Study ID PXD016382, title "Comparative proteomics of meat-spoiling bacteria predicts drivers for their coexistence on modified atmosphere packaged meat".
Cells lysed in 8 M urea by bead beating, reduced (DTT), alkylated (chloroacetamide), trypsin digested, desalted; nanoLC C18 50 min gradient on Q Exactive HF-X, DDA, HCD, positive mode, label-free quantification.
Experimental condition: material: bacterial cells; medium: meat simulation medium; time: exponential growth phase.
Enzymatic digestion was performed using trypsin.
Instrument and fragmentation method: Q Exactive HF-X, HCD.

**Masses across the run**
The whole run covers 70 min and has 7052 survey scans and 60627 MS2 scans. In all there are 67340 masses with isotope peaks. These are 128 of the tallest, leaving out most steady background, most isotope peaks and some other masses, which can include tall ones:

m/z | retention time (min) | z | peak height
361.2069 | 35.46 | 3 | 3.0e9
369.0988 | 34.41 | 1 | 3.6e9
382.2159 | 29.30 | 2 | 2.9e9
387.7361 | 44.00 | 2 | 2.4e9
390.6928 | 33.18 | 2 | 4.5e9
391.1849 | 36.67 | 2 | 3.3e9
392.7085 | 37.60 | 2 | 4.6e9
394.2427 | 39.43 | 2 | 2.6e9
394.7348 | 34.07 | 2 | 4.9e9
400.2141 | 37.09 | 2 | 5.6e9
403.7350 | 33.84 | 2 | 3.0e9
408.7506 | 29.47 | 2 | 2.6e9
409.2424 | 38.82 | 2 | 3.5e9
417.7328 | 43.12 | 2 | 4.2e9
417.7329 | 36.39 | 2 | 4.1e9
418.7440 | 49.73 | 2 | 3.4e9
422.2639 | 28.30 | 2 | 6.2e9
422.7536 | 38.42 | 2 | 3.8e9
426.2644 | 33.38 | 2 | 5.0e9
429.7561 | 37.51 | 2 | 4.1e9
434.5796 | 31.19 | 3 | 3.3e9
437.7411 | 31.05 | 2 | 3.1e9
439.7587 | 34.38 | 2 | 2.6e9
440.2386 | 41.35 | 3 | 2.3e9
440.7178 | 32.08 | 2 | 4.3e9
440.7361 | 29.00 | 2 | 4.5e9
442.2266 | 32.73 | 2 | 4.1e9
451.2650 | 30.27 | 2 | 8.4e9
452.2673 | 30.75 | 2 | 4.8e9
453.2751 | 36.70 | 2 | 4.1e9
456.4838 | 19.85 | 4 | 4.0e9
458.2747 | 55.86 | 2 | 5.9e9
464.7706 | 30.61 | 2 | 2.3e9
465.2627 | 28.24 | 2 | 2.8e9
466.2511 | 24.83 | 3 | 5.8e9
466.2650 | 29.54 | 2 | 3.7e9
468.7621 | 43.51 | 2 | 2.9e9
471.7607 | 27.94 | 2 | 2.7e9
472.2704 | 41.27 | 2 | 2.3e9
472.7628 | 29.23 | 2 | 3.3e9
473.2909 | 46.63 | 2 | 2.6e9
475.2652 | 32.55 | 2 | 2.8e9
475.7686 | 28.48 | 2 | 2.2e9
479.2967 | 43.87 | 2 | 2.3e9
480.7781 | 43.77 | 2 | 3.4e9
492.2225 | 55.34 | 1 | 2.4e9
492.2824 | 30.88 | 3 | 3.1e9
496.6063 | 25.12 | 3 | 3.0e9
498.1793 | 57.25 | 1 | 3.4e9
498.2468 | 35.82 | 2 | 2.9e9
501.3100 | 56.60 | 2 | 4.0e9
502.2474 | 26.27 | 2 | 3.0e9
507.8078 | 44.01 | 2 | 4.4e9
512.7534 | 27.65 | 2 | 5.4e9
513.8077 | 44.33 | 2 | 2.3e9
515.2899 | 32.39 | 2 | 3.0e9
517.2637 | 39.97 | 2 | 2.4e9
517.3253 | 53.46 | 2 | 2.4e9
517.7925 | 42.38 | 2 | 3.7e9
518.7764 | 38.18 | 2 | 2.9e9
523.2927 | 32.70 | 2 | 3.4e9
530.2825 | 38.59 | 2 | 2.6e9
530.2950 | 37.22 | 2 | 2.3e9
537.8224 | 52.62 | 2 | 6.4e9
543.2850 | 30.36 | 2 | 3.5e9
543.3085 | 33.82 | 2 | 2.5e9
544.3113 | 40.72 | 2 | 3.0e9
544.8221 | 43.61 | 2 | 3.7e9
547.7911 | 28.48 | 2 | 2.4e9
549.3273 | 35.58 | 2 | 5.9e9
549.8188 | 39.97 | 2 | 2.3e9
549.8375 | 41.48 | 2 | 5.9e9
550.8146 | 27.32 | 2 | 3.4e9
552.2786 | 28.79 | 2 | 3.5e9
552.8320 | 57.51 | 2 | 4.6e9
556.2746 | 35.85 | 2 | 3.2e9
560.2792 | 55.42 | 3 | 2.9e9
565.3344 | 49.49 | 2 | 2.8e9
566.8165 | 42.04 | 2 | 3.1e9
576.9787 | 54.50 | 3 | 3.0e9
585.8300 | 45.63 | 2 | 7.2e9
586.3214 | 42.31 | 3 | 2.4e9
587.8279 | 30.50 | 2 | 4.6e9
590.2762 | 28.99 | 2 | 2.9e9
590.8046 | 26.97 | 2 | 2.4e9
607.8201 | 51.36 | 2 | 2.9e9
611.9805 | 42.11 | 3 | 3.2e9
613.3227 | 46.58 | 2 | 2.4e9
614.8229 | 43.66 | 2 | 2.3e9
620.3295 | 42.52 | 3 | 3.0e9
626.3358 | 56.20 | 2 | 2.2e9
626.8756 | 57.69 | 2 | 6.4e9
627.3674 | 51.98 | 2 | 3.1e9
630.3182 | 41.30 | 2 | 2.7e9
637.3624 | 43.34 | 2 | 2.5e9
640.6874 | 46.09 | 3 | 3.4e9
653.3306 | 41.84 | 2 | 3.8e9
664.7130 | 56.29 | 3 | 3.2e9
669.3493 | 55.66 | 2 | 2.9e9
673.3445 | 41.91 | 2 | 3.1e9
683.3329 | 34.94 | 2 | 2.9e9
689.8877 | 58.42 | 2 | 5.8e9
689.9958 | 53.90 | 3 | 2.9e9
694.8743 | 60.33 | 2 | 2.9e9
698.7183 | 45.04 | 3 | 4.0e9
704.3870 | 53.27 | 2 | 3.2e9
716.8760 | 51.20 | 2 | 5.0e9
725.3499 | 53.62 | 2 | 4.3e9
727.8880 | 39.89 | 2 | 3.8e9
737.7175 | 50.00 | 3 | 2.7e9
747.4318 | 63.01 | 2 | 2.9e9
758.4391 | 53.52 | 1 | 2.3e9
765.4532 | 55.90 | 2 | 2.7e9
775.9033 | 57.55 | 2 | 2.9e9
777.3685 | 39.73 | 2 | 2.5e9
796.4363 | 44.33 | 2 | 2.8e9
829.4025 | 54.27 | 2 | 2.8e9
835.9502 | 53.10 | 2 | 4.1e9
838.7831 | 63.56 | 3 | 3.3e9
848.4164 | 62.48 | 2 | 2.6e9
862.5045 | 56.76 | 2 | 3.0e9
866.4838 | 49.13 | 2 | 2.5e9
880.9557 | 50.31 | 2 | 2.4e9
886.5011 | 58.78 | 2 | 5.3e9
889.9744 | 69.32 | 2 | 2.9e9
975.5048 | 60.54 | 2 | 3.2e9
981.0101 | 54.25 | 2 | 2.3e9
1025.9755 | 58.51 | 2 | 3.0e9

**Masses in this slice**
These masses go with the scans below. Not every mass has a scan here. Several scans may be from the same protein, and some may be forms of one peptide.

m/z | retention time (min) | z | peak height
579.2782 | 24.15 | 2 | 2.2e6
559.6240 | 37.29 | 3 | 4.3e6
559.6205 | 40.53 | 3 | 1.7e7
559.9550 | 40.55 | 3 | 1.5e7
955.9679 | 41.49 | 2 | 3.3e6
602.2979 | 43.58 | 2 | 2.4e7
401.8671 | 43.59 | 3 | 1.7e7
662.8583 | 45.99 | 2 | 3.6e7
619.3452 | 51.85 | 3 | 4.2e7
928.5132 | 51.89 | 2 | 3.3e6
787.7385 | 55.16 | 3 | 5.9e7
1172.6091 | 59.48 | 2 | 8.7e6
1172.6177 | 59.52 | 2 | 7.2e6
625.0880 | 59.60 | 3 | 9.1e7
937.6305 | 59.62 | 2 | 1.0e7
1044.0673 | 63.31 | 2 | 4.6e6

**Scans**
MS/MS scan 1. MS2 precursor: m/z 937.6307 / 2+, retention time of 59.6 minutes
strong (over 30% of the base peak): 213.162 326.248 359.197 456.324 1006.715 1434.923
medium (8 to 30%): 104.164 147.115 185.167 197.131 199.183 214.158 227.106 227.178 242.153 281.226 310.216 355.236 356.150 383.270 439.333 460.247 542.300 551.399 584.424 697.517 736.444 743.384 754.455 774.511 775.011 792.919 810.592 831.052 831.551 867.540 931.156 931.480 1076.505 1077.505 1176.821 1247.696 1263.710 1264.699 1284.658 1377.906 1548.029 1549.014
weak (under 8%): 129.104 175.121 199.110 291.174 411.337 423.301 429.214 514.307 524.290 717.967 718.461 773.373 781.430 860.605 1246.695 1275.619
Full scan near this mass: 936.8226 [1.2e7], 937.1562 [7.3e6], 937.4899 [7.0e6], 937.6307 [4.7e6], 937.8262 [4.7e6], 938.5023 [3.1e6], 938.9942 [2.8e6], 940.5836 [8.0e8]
Marked peaks: 147.115 -> y1 +K; 456.324 -> y4 +PLV; 584.424 -> y5 +K; 810.592 -> y7 +II; 1006.715 -> y9 +PV; 1176.821 -> y11 +GL; 1377.906 -> y14 +GGS; 1434.923 -> y15 +G; 717.967 -> y15(2+); 774.511 -> y16(2+) +I; 831.052 -> y17(2+) +I; 213.162 -> b2 +IV; 326.248 -> b3 +I; 439.333 -> b4 +I; 754.455 -> b9; 867.540 -> b10 +L; 129.104 -> y1-H2O; 736.444 -> b9-H2O; 185.167 -> a2; 411.337 -> a4; 197.131 -> int(PV); 199.183 -> int(II-CO); 227.178 -> int(II); 310.216 -> int(LPV); 383.270 -> int(VIIG); 423.301 -> int(LPVI); 551.399 -> int(PVIIK); 775.011 -> y16(2+) M+1; 831.551 -> y17(2+) M+1
Interpretation: IVIIGGGSGLPVIIKPLVK at M+1 - 99%
From: Putative gluconeogenesis factor (C122C_0982, A0A9Q3SYB8)

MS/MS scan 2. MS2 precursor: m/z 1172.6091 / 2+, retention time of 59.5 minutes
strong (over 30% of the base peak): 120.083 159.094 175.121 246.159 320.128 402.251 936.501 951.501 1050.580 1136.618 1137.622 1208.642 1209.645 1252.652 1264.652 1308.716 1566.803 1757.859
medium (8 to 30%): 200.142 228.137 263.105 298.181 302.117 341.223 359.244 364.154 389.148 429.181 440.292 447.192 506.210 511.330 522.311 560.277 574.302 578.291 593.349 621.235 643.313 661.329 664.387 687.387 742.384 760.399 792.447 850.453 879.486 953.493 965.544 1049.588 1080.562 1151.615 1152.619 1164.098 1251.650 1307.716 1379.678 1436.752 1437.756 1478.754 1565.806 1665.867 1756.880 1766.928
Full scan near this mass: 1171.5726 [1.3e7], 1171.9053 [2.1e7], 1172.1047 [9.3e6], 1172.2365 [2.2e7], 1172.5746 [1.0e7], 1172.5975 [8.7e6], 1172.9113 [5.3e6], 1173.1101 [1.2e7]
Marked peaks: 175.121 -> y1 +R; 1264.652 -> y10; 1379.678 -> y11 +D; 1478.754 -> y12 +V; 228.137 -> b2 +NI; 341.223 -> b3 +L; 440.292 -> b4 +V; 511.330 -> b5 +A; 965.544 -> b9; 1080.562 -> b10 +D; 200.142 -> a2; 1164.098 -> precursor-NH3(2+)
Interpretation: NILVAMSHVDPEITQVMQYR - 90%
From: a variant or close relative of Putative gluconeogenesis factor (C122C_0982, A0A9Q3SYB8)
Probably mixed in: FDTTLTVEEVGTVTYLGDGVAR, 2+, precursor 1172.11. Ions: 246.159 -> y2; 263.105 -> b2; 364.154 -> b3; 402.251 -> y4; 574.302 -> y6; 578.291 -> b5; 687.387 -> y7; 850.453 -> y8; 951.501 -> y9; 1151.615 -> y11; 1208.642 -> y12; 1307.716 -> y13; 1436.752 -> y14; 1565.806 -> y15

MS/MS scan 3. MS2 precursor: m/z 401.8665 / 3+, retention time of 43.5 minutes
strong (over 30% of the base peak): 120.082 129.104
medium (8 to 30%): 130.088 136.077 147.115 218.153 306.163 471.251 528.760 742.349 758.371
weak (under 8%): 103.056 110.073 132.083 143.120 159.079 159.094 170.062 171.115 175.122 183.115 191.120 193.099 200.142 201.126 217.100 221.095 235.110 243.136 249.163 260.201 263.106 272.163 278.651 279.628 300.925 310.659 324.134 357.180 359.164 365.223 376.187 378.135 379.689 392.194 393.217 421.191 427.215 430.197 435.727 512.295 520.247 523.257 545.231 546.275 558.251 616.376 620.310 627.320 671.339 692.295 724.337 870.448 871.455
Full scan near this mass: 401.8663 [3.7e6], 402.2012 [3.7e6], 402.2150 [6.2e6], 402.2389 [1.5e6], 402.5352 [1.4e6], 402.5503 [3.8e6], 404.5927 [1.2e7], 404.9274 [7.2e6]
Marked peaks: 147.115 -> y1 +K; 218.153 -> y2 +A; 365.223 -> y3 +F; 183.115 -> y3(2+); 512.295 -> y4 +F; 627.320 -> y5 +D; 742.349 -> y6 +D; 870.448 -> y7 +K; 435.727 -> y7(2+); 528.760 -> y9(2+) +DA; 263.106 -> b2 +FD; 692.295 -> b6; 129.104 -> y1-H2O; 130.088 -> y1-NH3; 200.142 -> y2-H2O; 201.126 -> y2-NH3; 724.337 -> y6-H2O; 427.215 -> y7-NH3(2+); 520.247 -> y9-NH3(2+); 235.110 -> a2; 359.164 -> int(KDD); 378.135 -> int(DDF); 430.197 -> int(DAKD); 120.082 -> imm F
Interpretation: FDAKDDFFAK - 99%
From: Putative gluconeogenesis factor (C122C_0982, A0A9Q3SYB8)
Probably mixed in: LGYISIHDMR, 3+, precursor 402.22. Ions: 171.115 -> b2; 175.122 -> y1; 306.163 -> y2; 421.191 -> y3; 558.251 -> y4; 671.339 -> y5; 758.371 -> y6; 871.455 -> y7

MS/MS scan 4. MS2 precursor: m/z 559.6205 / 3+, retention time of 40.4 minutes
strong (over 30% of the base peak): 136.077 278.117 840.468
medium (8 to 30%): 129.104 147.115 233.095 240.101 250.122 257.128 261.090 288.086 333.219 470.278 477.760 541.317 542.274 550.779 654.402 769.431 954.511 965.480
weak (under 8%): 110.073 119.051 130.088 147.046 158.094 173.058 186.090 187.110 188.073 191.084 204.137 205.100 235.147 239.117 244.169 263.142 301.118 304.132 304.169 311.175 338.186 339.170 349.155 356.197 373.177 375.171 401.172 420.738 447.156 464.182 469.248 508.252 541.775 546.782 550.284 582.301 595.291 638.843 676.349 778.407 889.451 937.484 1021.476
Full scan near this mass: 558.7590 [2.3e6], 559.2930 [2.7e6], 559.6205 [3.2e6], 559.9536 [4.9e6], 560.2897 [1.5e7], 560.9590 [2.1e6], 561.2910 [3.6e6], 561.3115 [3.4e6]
Marked peaks: 147.115 -> y1 +K; 546.782 -> y10(2+); 582.301 -> y11(2+) +A; 638.843 -> y12(2+) +I; 173.058 -> b2 +N[+0.9840]G; 288.086 -> b3 +D; 401.172 -> b4 +I; 129.104 -> y1-H2O; 130.088 -> y1-NH3; 338.186 -> y3-NH3; 373.177 -> a4; 110.073 -> imm H
Interpretation: N[+0.9840]GDIIAGEAEITHAHK - 80%
From: Putative gluconeogenesis factor (C122C_0982, A0A9Q3SYB8), if the peptide is right

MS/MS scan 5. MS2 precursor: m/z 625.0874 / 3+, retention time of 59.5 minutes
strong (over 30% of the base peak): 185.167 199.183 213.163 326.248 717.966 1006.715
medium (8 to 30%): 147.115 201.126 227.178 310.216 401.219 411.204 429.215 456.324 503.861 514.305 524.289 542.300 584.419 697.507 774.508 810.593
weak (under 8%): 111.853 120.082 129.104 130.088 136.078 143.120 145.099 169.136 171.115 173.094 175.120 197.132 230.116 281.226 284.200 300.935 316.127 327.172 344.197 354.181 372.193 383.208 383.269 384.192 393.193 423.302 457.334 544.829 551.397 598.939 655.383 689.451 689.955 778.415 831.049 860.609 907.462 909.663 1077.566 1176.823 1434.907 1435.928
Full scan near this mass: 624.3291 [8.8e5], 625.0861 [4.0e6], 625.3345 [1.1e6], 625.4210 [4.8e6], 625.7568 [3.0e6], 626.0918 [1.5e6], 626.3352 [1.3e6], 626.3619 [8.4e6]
Marked peaks: 147.115 -> y1 +K; 456.324 -> y4 +PLV; 584.419 -> y5 +K; 697.507 -> y6 +I; 810.593 -> y7 +I; 909.663 -> y8 +V; 1006.715 -> y9 +P; 503.861 -> y9(2+); 1176.823 -> y11 +GL; 689.451 -> y14(2+) +GGS; 717.966 -> y15(2+) +G; 774.508 -> y16(2+) +I; 831.049 -> y17(2+) +I; 213.163 -> b2 +IV; 326.248 -> b3 +I; 129.104 -> y1-H2O; 130.088 -> y1-NH3; 284.200 -> y5-NH3(2+); 185.167 -> a2; 143.120 -> int(IG-CO); 169.136 -> int(PV-CO); 171.115 -> int(IG); 197.132 -> int(PV); 199.183 -> int(II-CO); 227.178 -> int(II); 310.216 -> int(LPV); 383.269 -> int(VIIG); 423.302 -> int(LPVI); 551.397 -> int(PVIIK); 689.955 -> y14(2+) M+1
Interpretation: IVIIGGGSGLPVIIKPLVK - 99%
From: Putative gluconeogenesis factor (C122C_0982, A0A9Q3SYB8)

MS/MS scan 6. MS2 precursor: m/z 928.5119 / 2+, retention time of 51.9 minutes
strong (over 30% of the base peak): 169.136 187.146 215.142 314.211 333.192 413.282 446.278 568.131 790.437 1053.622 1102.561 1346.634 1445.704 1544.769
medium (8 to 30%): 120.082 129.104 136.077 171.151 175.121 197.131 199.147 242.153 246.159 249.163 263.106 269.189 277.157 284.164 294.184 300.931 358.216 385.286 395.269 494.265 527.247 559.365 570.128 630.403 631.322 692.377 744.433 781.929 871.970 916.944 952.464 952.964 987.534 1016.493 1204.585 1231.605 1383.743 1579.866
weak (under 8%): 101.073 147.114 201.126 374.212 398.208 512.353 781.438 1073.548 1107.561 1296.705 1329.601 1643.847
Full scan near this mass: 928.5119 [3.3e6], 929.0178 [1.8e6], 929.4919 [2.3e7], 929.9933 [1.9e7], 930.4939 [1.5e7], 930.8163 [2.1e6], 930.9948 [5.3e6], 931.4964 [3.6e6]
Marked peaks: 147.114 -> y1 +K; 294.184 -> y2 +F; 494.265 -> y4 +AE; 631.322 -> y5 +H; 1053.622 -> y9; 1296.705 -> y11 +NE; 1383.743 -> y12 +S; 692.377 -> y12(2+); 1579.866 -> y14 +PV; 790.437 -> y14(2+); 871.970 -> y15(2+) +Y; 277.157 -> b2 +IY; 374.212 -> b3 +P; 781.929 -> b14(2+); 129.104 -> y1-H2O; 781.438 -> y14-H2O(2+); 249.163 -> a2; 284.164 -> int(PVS); 398.208 -> int(PVSN); 120.082 -> imm F; 136.077 -> imm Y
Interpretation: IYPVSNEPLVLHAEFK - 99%
From: Putative gluconeogenesis factor (C122C_0982, A0A9Q3SYB8)
Probably mixed in: TLVVVDEDNENAILSAR, 2+, precursor 929.49. Ions: 175.121 -> y1; 215.142 -> b2; 246.159 -> y2; 314.211 -> b3; 333.192 -> y3; 413.282 -> b4; 446.278 -> y4; 512.353 -> b5; 559.365 -> y5; 630.403 -> y6; 987.534 -> y9; 1102.561 -> y10; 1231.605 -> y11; 1346.634 -> y12; 1445.704 -> y13; 1544.769 -> y14; 1643.847 -> y15

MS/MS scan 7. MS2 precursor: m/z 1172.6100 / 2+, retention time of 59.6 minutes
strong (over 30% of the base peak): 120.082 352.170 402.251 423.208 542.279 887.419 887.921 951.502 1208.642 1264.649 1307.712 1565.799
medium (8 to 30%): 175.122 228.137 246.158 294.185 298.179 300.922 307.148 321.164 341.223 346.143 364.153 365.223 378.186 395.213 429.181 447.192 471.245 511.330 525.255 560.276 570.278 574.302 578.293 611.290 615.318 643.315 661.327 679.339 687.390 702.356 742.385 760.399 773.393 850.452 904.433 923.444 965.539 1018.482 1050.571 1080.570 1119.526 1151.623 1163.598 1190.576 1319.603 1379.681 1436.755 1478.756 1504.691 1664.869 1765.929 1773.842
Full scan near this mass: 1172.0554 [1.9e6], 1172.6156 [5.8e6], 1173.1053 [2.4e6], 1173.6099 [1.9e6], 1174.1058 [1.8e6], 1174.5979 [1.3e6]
Marked peaks: 175.122 -> y1 +R; 246.158 -> y2 +A; 402.251 -> y4 +GV; 574.302 -> y6 +GD; 687.390 -> y7 +L; 850.452 -> y8 +Y; 951.502 -> y9 +T; 1050.571 -> y10 +V; 1151.623 -> y11 +T; 1208.642 -> y12 +G; 1307.712 -> y13 +V; 1436.755 -> y14 +E; 1565.799 -> y15 +E; 1664.869 -> y16 +V; 1765.929 -> y17 +T; 364.153 -> b3 +FDT; 578.293 -> b5 +TL; 679.339 -> b6 +T; 346.143 -> b3-H2O; 447.192 -> b4-H2O; 560.276 -> b5-H2O; 661.327 -> b6-H2O; 760.399 -> b7-H2O; 1018.482 -> b9-H2O; 1163.598 -> precursor-NH3(2+); 228.137 -> int(GVA); 120.082 -> imm F
Interpretation: FDTTLTVEEVGTVTYLGDGVAR at M+1 - 90%
From: ATP synthase subunit alpha (atpA, A0AB35FWJ9)
Probably mixed in: FGFFAPTAGQEASQMASSYAFK, 2+, precursor 1172.05. Ions: 294.185 -> y2; 352.170 -> b3; 365.223 -> y3; 570.278 -> b5; 615.318 -> y5; 702.356 -> y6; 773.393 -> y7; 904.433 -> y8; 1119.526 -> y10; 1319.603 -> y12; 1504.691 -> y14; 1773.842 -> y17

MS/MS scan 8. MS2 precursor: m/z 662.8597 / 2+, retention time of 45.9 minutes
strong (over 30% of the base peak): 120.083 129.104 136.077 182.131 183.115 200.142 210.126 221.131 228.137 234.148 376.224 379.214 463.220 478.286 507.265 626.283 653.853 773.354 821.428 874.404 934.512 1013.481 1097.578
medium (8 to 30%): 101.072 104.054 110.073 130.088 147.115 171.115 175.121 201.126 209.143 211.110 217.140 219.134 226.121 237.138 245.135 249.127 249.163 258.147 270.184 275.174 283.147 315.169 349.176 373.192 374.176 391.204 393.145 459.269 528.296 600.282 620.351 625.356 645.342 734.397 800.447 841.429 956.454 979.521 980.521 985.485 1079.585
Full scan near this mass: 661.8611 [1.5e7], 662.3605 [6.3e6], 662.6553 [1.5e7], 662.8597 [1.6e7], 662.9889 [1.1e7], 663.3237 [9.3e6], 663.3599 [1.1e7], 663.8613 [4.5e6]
Marked peaks: 147.115 -> y1 +K; 275.174 -> y2 +Q; 376.224 -> y3 +T; 507.265 -> y4 +M; 620.351 -> y5 +I; 734.397 -> y6 +N; 821.428 -> y7 +S; 934.512 -> y8 +I; 1097.578 -> y9 +Y; 228.137 -> b2 +QV; 391.204 -> b3 +Y; 129.104 -> y1-H2O; 130.088 -> y1-NH3; 258.147 -> y2-NH3; 210.126 -> b2-H2O; 211.110 -> b2-NH3; 373.192 -> b3-H2O; 374.176 -> b3-NH3; 800.447 -> b7-H2O; 101.072 -> a1; 200.142 -> a2; 653.853 -> precursor-H2O(2+); 183.115 -> int(IS-H2O); 201.126 -> int(IS); 217.140 -> int(IM-CO); 245.135 -> int(IM); 315.169 -> int(ISN); 104.054 -> imm M; 136.077 -> imm Y
Interpretation: QVYISNIMTQK - 99%
From: Putative gluconeogenesis factor (C122C_0982, A0A9Q3SYB8)

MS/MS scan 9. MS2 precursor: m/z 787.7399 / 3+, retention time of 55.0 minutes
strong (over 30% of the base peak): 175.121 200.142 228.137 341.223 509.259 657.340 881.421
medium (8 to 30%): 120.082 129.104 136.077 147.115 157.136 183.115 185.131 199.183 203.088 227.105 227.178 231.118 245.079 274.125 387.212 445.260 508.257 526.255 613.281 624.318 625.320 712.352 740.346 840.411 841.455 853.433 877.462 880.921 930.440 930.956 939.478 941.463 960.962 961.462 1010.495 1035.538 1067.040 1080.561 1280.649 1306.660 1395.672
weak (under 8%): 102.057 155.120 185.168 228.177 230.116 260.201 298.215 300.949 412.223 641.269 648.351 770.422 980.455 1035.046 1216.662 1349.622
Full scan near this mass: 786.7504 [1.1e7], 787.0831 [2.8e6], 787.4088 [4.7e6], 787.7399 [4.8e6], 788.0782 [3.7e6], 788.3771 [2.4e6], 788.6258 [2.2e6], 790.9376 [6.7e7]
Marked peaks: 175.121 -> y1 +R; 613.281 -> y4 +M[+15.9949]QY; 712.352 -> y5 +V; 840.411 -> y6 +Q; 941.463 -> y7 +T; 1280.649 -> y10 +PEI; 1395.672 -> y11 +D; 960.962 -> y16(2+); 1010.495 -> y17(2+) +V; 1067.040 -> y18(2+) +L; 228.137 -> b2 +NI; 341.223 -> b3 +L; 1080.561 -> b10; 1306.660 -> b12 +PE; 648.351 -> y5-CH4SO; 877.462 -> y7-CH4SO; 1035.046 -> y18-CH4SO(2+); 939.478 -> b17-NH3(2+); 200.142 -> a2; 199.183 -> int(IL-CO); 203.088 -> int(AM); 227.105 -> int(PE); 227.178 -> int(IL); 230.116 -> int(TQ); 102.057 -> imm E; 136.077 -> imm Y; 961.462 -> y16(2+) M+1
Interpretation: NILVAMSHVDPEITQVM[+15.9949]QYR at M+1 - 99%
From: a variant or close relative of Putative gluconeogenesis factor (C122C_0982, A0A9Q3SYB8)

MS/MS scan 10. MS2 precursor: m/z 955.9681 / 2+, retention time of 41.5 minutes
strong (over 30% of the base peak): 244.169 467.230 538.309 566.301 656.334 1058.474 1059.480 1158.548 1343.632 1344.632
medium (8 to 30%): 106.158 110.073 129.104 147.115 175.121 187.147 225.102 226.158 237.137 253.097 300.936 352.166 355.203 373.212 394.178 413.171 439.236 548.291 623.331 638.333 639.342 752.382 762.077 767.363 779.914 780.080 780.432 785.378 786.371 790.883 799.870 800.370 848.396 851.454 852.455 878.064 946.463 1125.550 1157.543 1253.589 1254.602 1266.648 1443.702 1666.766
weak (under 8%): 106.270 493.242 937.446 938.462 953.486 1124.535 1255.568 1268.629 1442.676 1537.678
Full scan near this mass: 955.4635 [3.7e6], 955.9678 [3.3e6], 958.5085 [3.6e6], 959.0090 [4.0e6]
Marked peaks: 147.115 -> y1 +K; 244.169 -> y2 +P; 373.212 -> y3 +E; 656.334 -> y6 +PGE; 785.378 -> y7 +E; 1058.474 -> y10 +TGD; 1157.543 -> y11 +V; 1343.632 -> y12 +W; 1442.676 -> y13 +V; 467.230 -> b4; 566.301 -> b5 +V; 752.382 -> b6 +W; 851.454 -> b7 +V; 1124.535 -> b10 +TGD; 1253.589 -> b11 +E; 129.104 -> y1-H2O; 226.158 -> y2-H2O; 355.203 -> y3-H2O; 638.333 -> y6-H2O; 767.363 -> y7-H2O; 548.291 -> b5-H2O; 187.147 -> a2; 439.236 -> a4; 538.309 -> a5; 946.463 -> precursor-NH3(2+); 225.102 -> int(DH-CO); 237.137 -> int(HV); 253.097 -> int(DH); 352.166 -> int(DHV); 413.171 -> int(EPGE); 110.073 -> imm H; 639.342 -> y6-H2O M+1; 852.455 -> b7 M+1; 1059.480 -> y10 M+1; 1158.548 -> y11 M+1; 1254.602 -> b11 M+1; 1344.632 -> y12 M+1
Interpretation: TIDHVWVTGDEPGEEPK at M+2 - 99%
From: Putative gluconeogenesis factor (C122C_0982, A0A9Q3SYB8)

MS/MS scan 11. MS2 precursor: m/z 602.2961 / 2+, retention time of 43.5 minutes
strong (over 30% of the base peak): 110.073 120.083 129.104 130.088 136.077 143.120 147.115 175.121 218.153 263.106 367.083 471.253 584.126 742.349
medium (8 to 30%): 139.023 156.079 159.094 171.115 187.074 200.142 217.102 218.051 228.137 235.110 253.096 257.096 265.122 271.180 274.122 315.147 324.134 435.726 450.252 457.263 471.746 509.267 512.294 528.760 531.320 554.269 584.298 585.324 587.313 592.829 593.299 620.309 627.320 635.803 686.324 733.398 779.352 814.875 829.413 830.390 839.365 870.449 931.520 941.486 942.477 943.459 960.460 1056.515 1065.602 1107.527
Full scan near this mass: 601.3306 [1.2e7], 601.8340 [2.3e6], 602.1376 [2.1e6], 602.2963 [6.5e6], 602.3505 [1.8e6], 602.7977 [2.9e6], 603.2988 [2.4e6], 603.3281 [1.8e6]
The same neutral mass as scan 3, in a different charge state and at about the same time. The peaks in common include that scan's y1, y2, y4, y5, y6, y7, y7(2+) and y9(2+).
Marked peaks: 147.115 -> y1 +K; 218.153 -> y2 +A; 512.294 -> y4 +FF; 627.320 -> y5 +D; 742.349 -> y6 +D; 870.449 -> y7 +K; 435.726 -> y7(2+); 941.486 -> y8 +A; 1056.515 -> y9 +D; 528.760 -> y9(2+); 263.106 -> b2 +FD; 839.365 -> b7; 129.104 -> y1-H2O; 130.088 -> y1-NH3; 200.142 -> y2-H2O; 235.110 -> a2; 120.083 -> imm F
Interpretation: FDAKDDFFAK - 99%
From: Putative gluconeogenesis factor (C122C_0982, A0A9Q3SYB8)

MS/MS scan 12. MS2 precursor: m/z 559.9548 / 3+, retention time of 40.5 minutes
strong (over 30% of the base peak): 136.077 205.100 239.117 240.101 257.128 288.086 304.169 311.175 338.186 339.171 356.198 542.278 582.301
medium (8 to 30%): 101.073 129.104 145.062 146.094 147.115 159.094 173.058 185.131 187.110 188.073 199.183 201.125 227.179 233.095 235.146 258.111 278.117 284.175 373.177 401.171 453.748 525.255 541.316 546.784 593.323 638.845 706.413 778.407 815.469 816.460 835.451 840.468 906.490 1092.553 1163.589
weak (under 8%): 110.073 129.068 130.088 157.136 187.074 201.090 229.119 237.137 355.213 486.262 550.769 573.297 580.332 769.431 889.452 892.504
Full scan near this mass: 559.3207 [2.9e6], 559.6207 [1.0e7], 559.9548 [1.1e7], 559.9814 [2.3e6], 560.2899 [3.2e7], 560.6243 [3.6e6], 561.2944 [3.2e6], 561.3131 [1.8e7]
Marked peaks: 147.115 -> y1 +K; 284.175 -> y2 +H; 355.213 -> y3 +A; 593.323 -> y5 +TH; 706.413 -> y6 +I; 835.451 -> y7 +E; 906.490 -> y8 +A; 453.748 -> y8(2+); 1092.553 -> y10 +GE; 546.784 -> y10(2+); 1163.589 -> y11 +A; 582.301 -> y11(2+); 638.845 -> y12(2+) +I; 173.058 -> b2 +N[+0.9840]G; 288.086 -> b3 +D; 401.171 -> b4 +I; 129.104 -> y1-H2O; 130.088 -> y1-NH3; 338.186 -> y3-NH3; 573.297 -> y11-H2O(2+); 145.062 -> a2; 373.177 -> a4; 240.101 -> int(AGE-H2O); 258.111 -> int(AGE); 110.073 -> imm H
Interpretation: N[+0.9840]GDIIAGEAEITHAHK at M+1 - 90%
From: Putative gluconeogenesis factor (C122C_0982, A0A9Q3SYB8)

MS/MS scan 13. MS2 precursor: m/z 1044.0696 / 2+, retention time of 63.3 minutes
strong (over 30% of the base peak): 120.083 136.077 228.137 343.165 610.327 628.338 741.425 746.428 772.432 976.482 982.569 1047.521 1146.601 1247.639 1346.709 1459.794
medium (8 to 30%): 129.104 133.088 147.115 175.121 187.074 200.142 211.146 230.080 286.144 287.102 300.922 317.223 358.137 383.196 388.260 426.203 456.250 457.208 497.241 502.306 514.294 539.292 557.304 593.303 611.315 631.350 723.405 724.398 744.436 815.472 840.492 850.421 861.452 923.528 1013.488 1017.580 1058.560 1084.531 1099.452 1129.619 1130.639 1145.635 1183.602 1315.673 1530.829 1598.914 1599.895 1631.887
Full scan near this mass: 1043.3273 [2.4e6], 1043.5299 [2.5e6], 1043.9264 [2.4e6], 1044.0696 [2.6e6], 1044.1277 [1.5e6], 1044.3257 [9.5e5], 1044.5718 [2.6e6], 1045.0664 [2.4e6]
Marked peaks: 175.121 -> y1 +R; 746.428 -> y8; 861.452 -> y9 +D; 976.482 -> y10 +D; 1047.521 -> y11 +A; 1247.639 -> y13 +TV; 1346.709 -> y14 +V; 1459.794 -> y15 +I; 1530.829 -> y16 +A; 1631.887 -> y17 +T; 228.137 -> b2 +NI; 343.165 -> b3 +D; 456.250 -> b4 +L; 557.304 -> b5 +T; 628.338 -> b6 +A; 741.425 -> b7 +I; 840.492 -> b8 +V; 539.292 -> b5-H2O; 610.327 -> b6-H2O; 611.315 -> b6-NH3; 724.398 -> b7-NH3; 923.528 -> b9-H2O; 200.142 -> a2; 187.074 -> int(AD); 230.080 -> int(DGG); 286.144 -> int(VAD)
Interpretation: NIDLTAIVTVADDGGSSGLLR - 99%
From: Putative gluconeogenesis factor (C122C_0982, A0A9Q3SYB8)

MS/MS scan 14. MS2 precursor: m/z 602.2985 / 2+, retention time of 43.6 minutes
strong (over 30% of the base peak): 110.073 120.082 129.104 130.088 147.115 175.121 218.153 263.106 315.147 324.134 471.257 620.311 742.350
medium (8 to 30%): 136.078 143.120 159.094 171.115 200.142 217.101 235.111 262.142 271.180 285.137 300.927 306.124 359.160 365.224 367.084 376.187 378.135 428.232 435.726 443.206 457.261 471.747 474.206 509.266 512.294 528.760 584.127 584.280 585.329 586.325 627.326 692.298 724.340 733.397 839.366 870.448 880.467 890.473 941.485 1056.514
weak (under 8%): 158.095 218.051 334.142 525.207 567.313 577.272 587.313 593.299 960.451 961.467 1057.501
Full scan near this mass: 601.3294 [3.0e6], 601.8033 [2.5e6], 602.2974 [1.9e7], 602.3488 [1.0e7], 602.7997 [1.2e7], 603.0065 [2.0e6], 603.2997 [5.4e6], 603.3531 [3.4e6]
Same neutral mass as scan 3, in a different charge state and at about the same time. Recurring here: that scan's y2, y3, y4, y5, y6, y7, y7(2+) and y9(2+).
Marked peaks: 147.115 -> y1 +K; 218.153 -> y2 +A; 365.224 -> y3 +F; 512.294 -> y4 +F; 627.326 -> y5 +D; 742.350 -> y6 +D; 870.448 -> y7 +K; 435.726 -> y7(2+); 941.485 -> y8 +A; 1056.514 -> y9 +D; 528.760 -> y9(2+); 263.106 -> b2 +FD; 334.142 -> b3 +A; 577.272 -> b5 +KD; 692.298 -> b6 +D; 839.366 -> b7 +F; 129.104 -> y1-H2O; 130.088 -> y1-NH3; 200.142 -> y2-H2O; 724.340 -> y6-H2O; 235.111 -> a2; 359.160 -> int(KDD); 378.135 -> int(DDF); 525.207 -> int(DDFF); 120.082 -> imm F
Interpretation: FDAKDDFFAK - 99%
From: Putative gluconeogenesis factor (C122C_0982, A0A9Q3SYB8)

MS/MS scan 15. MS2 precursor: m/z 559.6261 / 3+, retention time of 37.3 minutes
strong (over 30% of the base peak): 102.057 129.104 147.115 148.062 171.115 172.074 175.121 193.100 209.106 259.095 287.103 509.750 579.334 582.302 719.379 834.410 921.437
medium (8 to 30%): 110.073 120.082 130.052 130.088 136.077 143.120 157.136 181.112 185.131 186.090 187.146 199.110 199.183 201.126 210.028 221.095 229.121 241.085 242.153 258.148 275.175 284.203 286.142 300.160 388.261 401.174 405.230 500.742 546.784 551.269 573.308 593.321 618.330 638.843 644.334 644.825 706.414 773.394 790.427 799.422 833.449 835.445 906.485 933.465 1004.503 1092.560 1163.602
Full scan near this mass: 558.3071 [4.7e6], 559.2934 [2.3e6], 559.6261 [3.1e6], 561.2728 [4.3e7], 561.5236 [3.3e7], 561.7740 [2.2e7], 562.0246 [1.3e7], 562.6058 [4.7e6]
Marked peaks: 147.115 -> y1 +K; 593.321 -> y5; 706.414 -> y6 +I; 835.445 -> y7 +E; 906.485 -> y8 +A; 1092.560 -> y10 +GE; 546.784 -> y10(2+); 1163.602 -> y11 +A; 582.302 -> y11(2+); 638.843 -> y12(2+) +I; 172.074 -> b2 +NG; 287.103 -> b3 +D; 129.104 -> y1-H2O; 130.088 -> y1-NH3; 509.750 -> y9-NH3(2+); 242.153 -> int(IAG); 286.142 -> int(GDI); 102.057 -> imm E; 110.073 -> imm H
Interpretation: NGDIIAGEAEITHAHK at M+1 - 99%
From: Putative gluconeogenesis factor (C122C_0982, A0A9Q3SYB8)

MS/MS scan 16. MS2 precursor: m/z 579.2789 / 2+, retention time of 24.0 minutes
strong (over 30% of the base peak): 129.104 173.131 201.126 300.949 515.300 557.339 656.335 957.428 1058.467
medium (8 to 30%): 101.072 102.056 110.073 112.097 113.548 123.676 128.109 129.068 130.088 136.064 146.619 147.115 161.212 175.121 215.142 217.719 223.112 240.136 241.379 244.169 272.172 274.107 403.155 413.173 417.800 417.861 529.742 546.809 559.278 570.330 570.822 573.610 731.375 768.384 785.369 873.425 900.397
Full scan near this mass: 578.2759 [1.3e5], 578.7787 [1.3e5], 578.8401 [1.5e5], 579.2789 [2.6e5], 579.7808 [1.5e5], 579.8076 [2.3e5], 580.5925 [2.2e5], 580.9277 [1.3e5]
Marked peaks: 147.115 -> y1 +K; 244.169 -> y2 +P; 559.278 -> y5 +GEE; 656.335 -> y6 +P; 785.369 -> y7 +E; 900.397 -> y8 +D; 957.428 -> y9 +G; 1058.467 -> y10 +T; 529.742 -> y10(2+); 201.126 -> b2 +VT; 129.104 -> y1-H2O; 130.088 -> y1-NH3; 240.136 -> b3-H2O; 173.131 -> a2; 274.107 -> int(TGD); 413.173 -> int(EPGE); 102.056 -> imm E
Interpretation: VTGDEPGEEPK - 99%
From: Putative gluconeogenesis factor (C122C_0982, A0A9Q3SYB8)

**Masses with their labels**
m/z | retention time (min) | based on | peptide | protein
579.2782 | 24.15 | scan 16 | VTGDEPGEEPK | Putative gluconeogenesis factor (A0A9Q3SYB8)
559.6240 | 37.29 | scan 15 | NGDIIAGEAEITHAHK at M+1 | Putative gluconeogenesis factor (A0A9Q3SYB8)
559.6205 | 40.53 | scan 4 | N[+0.9840]GDIIAGEAEITHAHK (uncertain) | Putative gluconeogenesis factor (A0A9Q3SYB8), if the peptide is right
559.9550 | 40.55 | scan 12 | N[+0.9840]GDIIAGEAEITHAHK at M+1 | Putative gluconeogenesis factor (A0A9Q3SYB8)
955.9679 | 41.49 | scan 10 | TIDHVWVTGDEPGEEPK at M+2 | Putative gluconeogenesis factor (A0A9Q3SYB8)
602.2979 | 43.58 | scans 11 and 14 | FDAKDDFFAK | Putative gluconeogenesis factor (A0A9Q3SYB8)
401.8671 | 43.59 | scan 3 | FDAKDDFFAK | Putative gluconeogenesis factor (A0A9Q3SYB8)
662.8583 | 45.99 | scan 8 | QVYISNIMTQK | Putative gluconeogenesis factor (A0A9Q3SYB8)
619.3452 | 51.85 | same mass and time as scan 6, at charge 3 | IYPVSNEPLVLHAEFK | Putative gluconeogenesis factor (A0A9Q3SYB8)
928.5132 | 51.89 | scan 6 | IYPVSNEPLVLHAEFK | Putative gluconeogenesis factor (A0A9Q3SYB8)
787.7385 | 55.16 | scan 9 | NILVAMSHVDPEITQVM[+15.9949]QYR at M+1 | a variant or close relative of Putative gluconeogenesis factor (A0A9Q3SYB8)
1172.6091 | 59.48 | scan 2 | NILVAMSHVDPEITQVMQYR | a variant or close relative of Putative gluconeogenesis factor (A0A9Q3SYB8)
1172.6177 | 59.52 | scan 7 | FDTTLTVEEVGTVTYLGDGVAR at M+1 | atpA
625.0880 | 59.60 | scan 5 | IVIIGGGSGLPVIIKPLVK | Putative gluconeogenesis factor (A0A9Q3SYB8)
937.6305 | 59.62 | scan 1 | IVIIGGGSGLPVIIKPLVK at M+1 | Putative gluconeogenesis factor (A0A9Q3SYB8)
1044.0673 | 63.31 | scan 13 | NIDLTAIVTVADDGGSSGLLR | Putative gluconeogenesis factor (A0A9Q3SYB8)

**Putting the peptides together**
- Scans 1, 2, 3, 5, 6, 8, 9, 10, 11, 12, 13, 14, 15 and 16: 9 peptides of Putative gluconeogenesis factor (C122C_0982, A0A9Q3SYB8) or of its close relatives. Scan 4 may belong here too.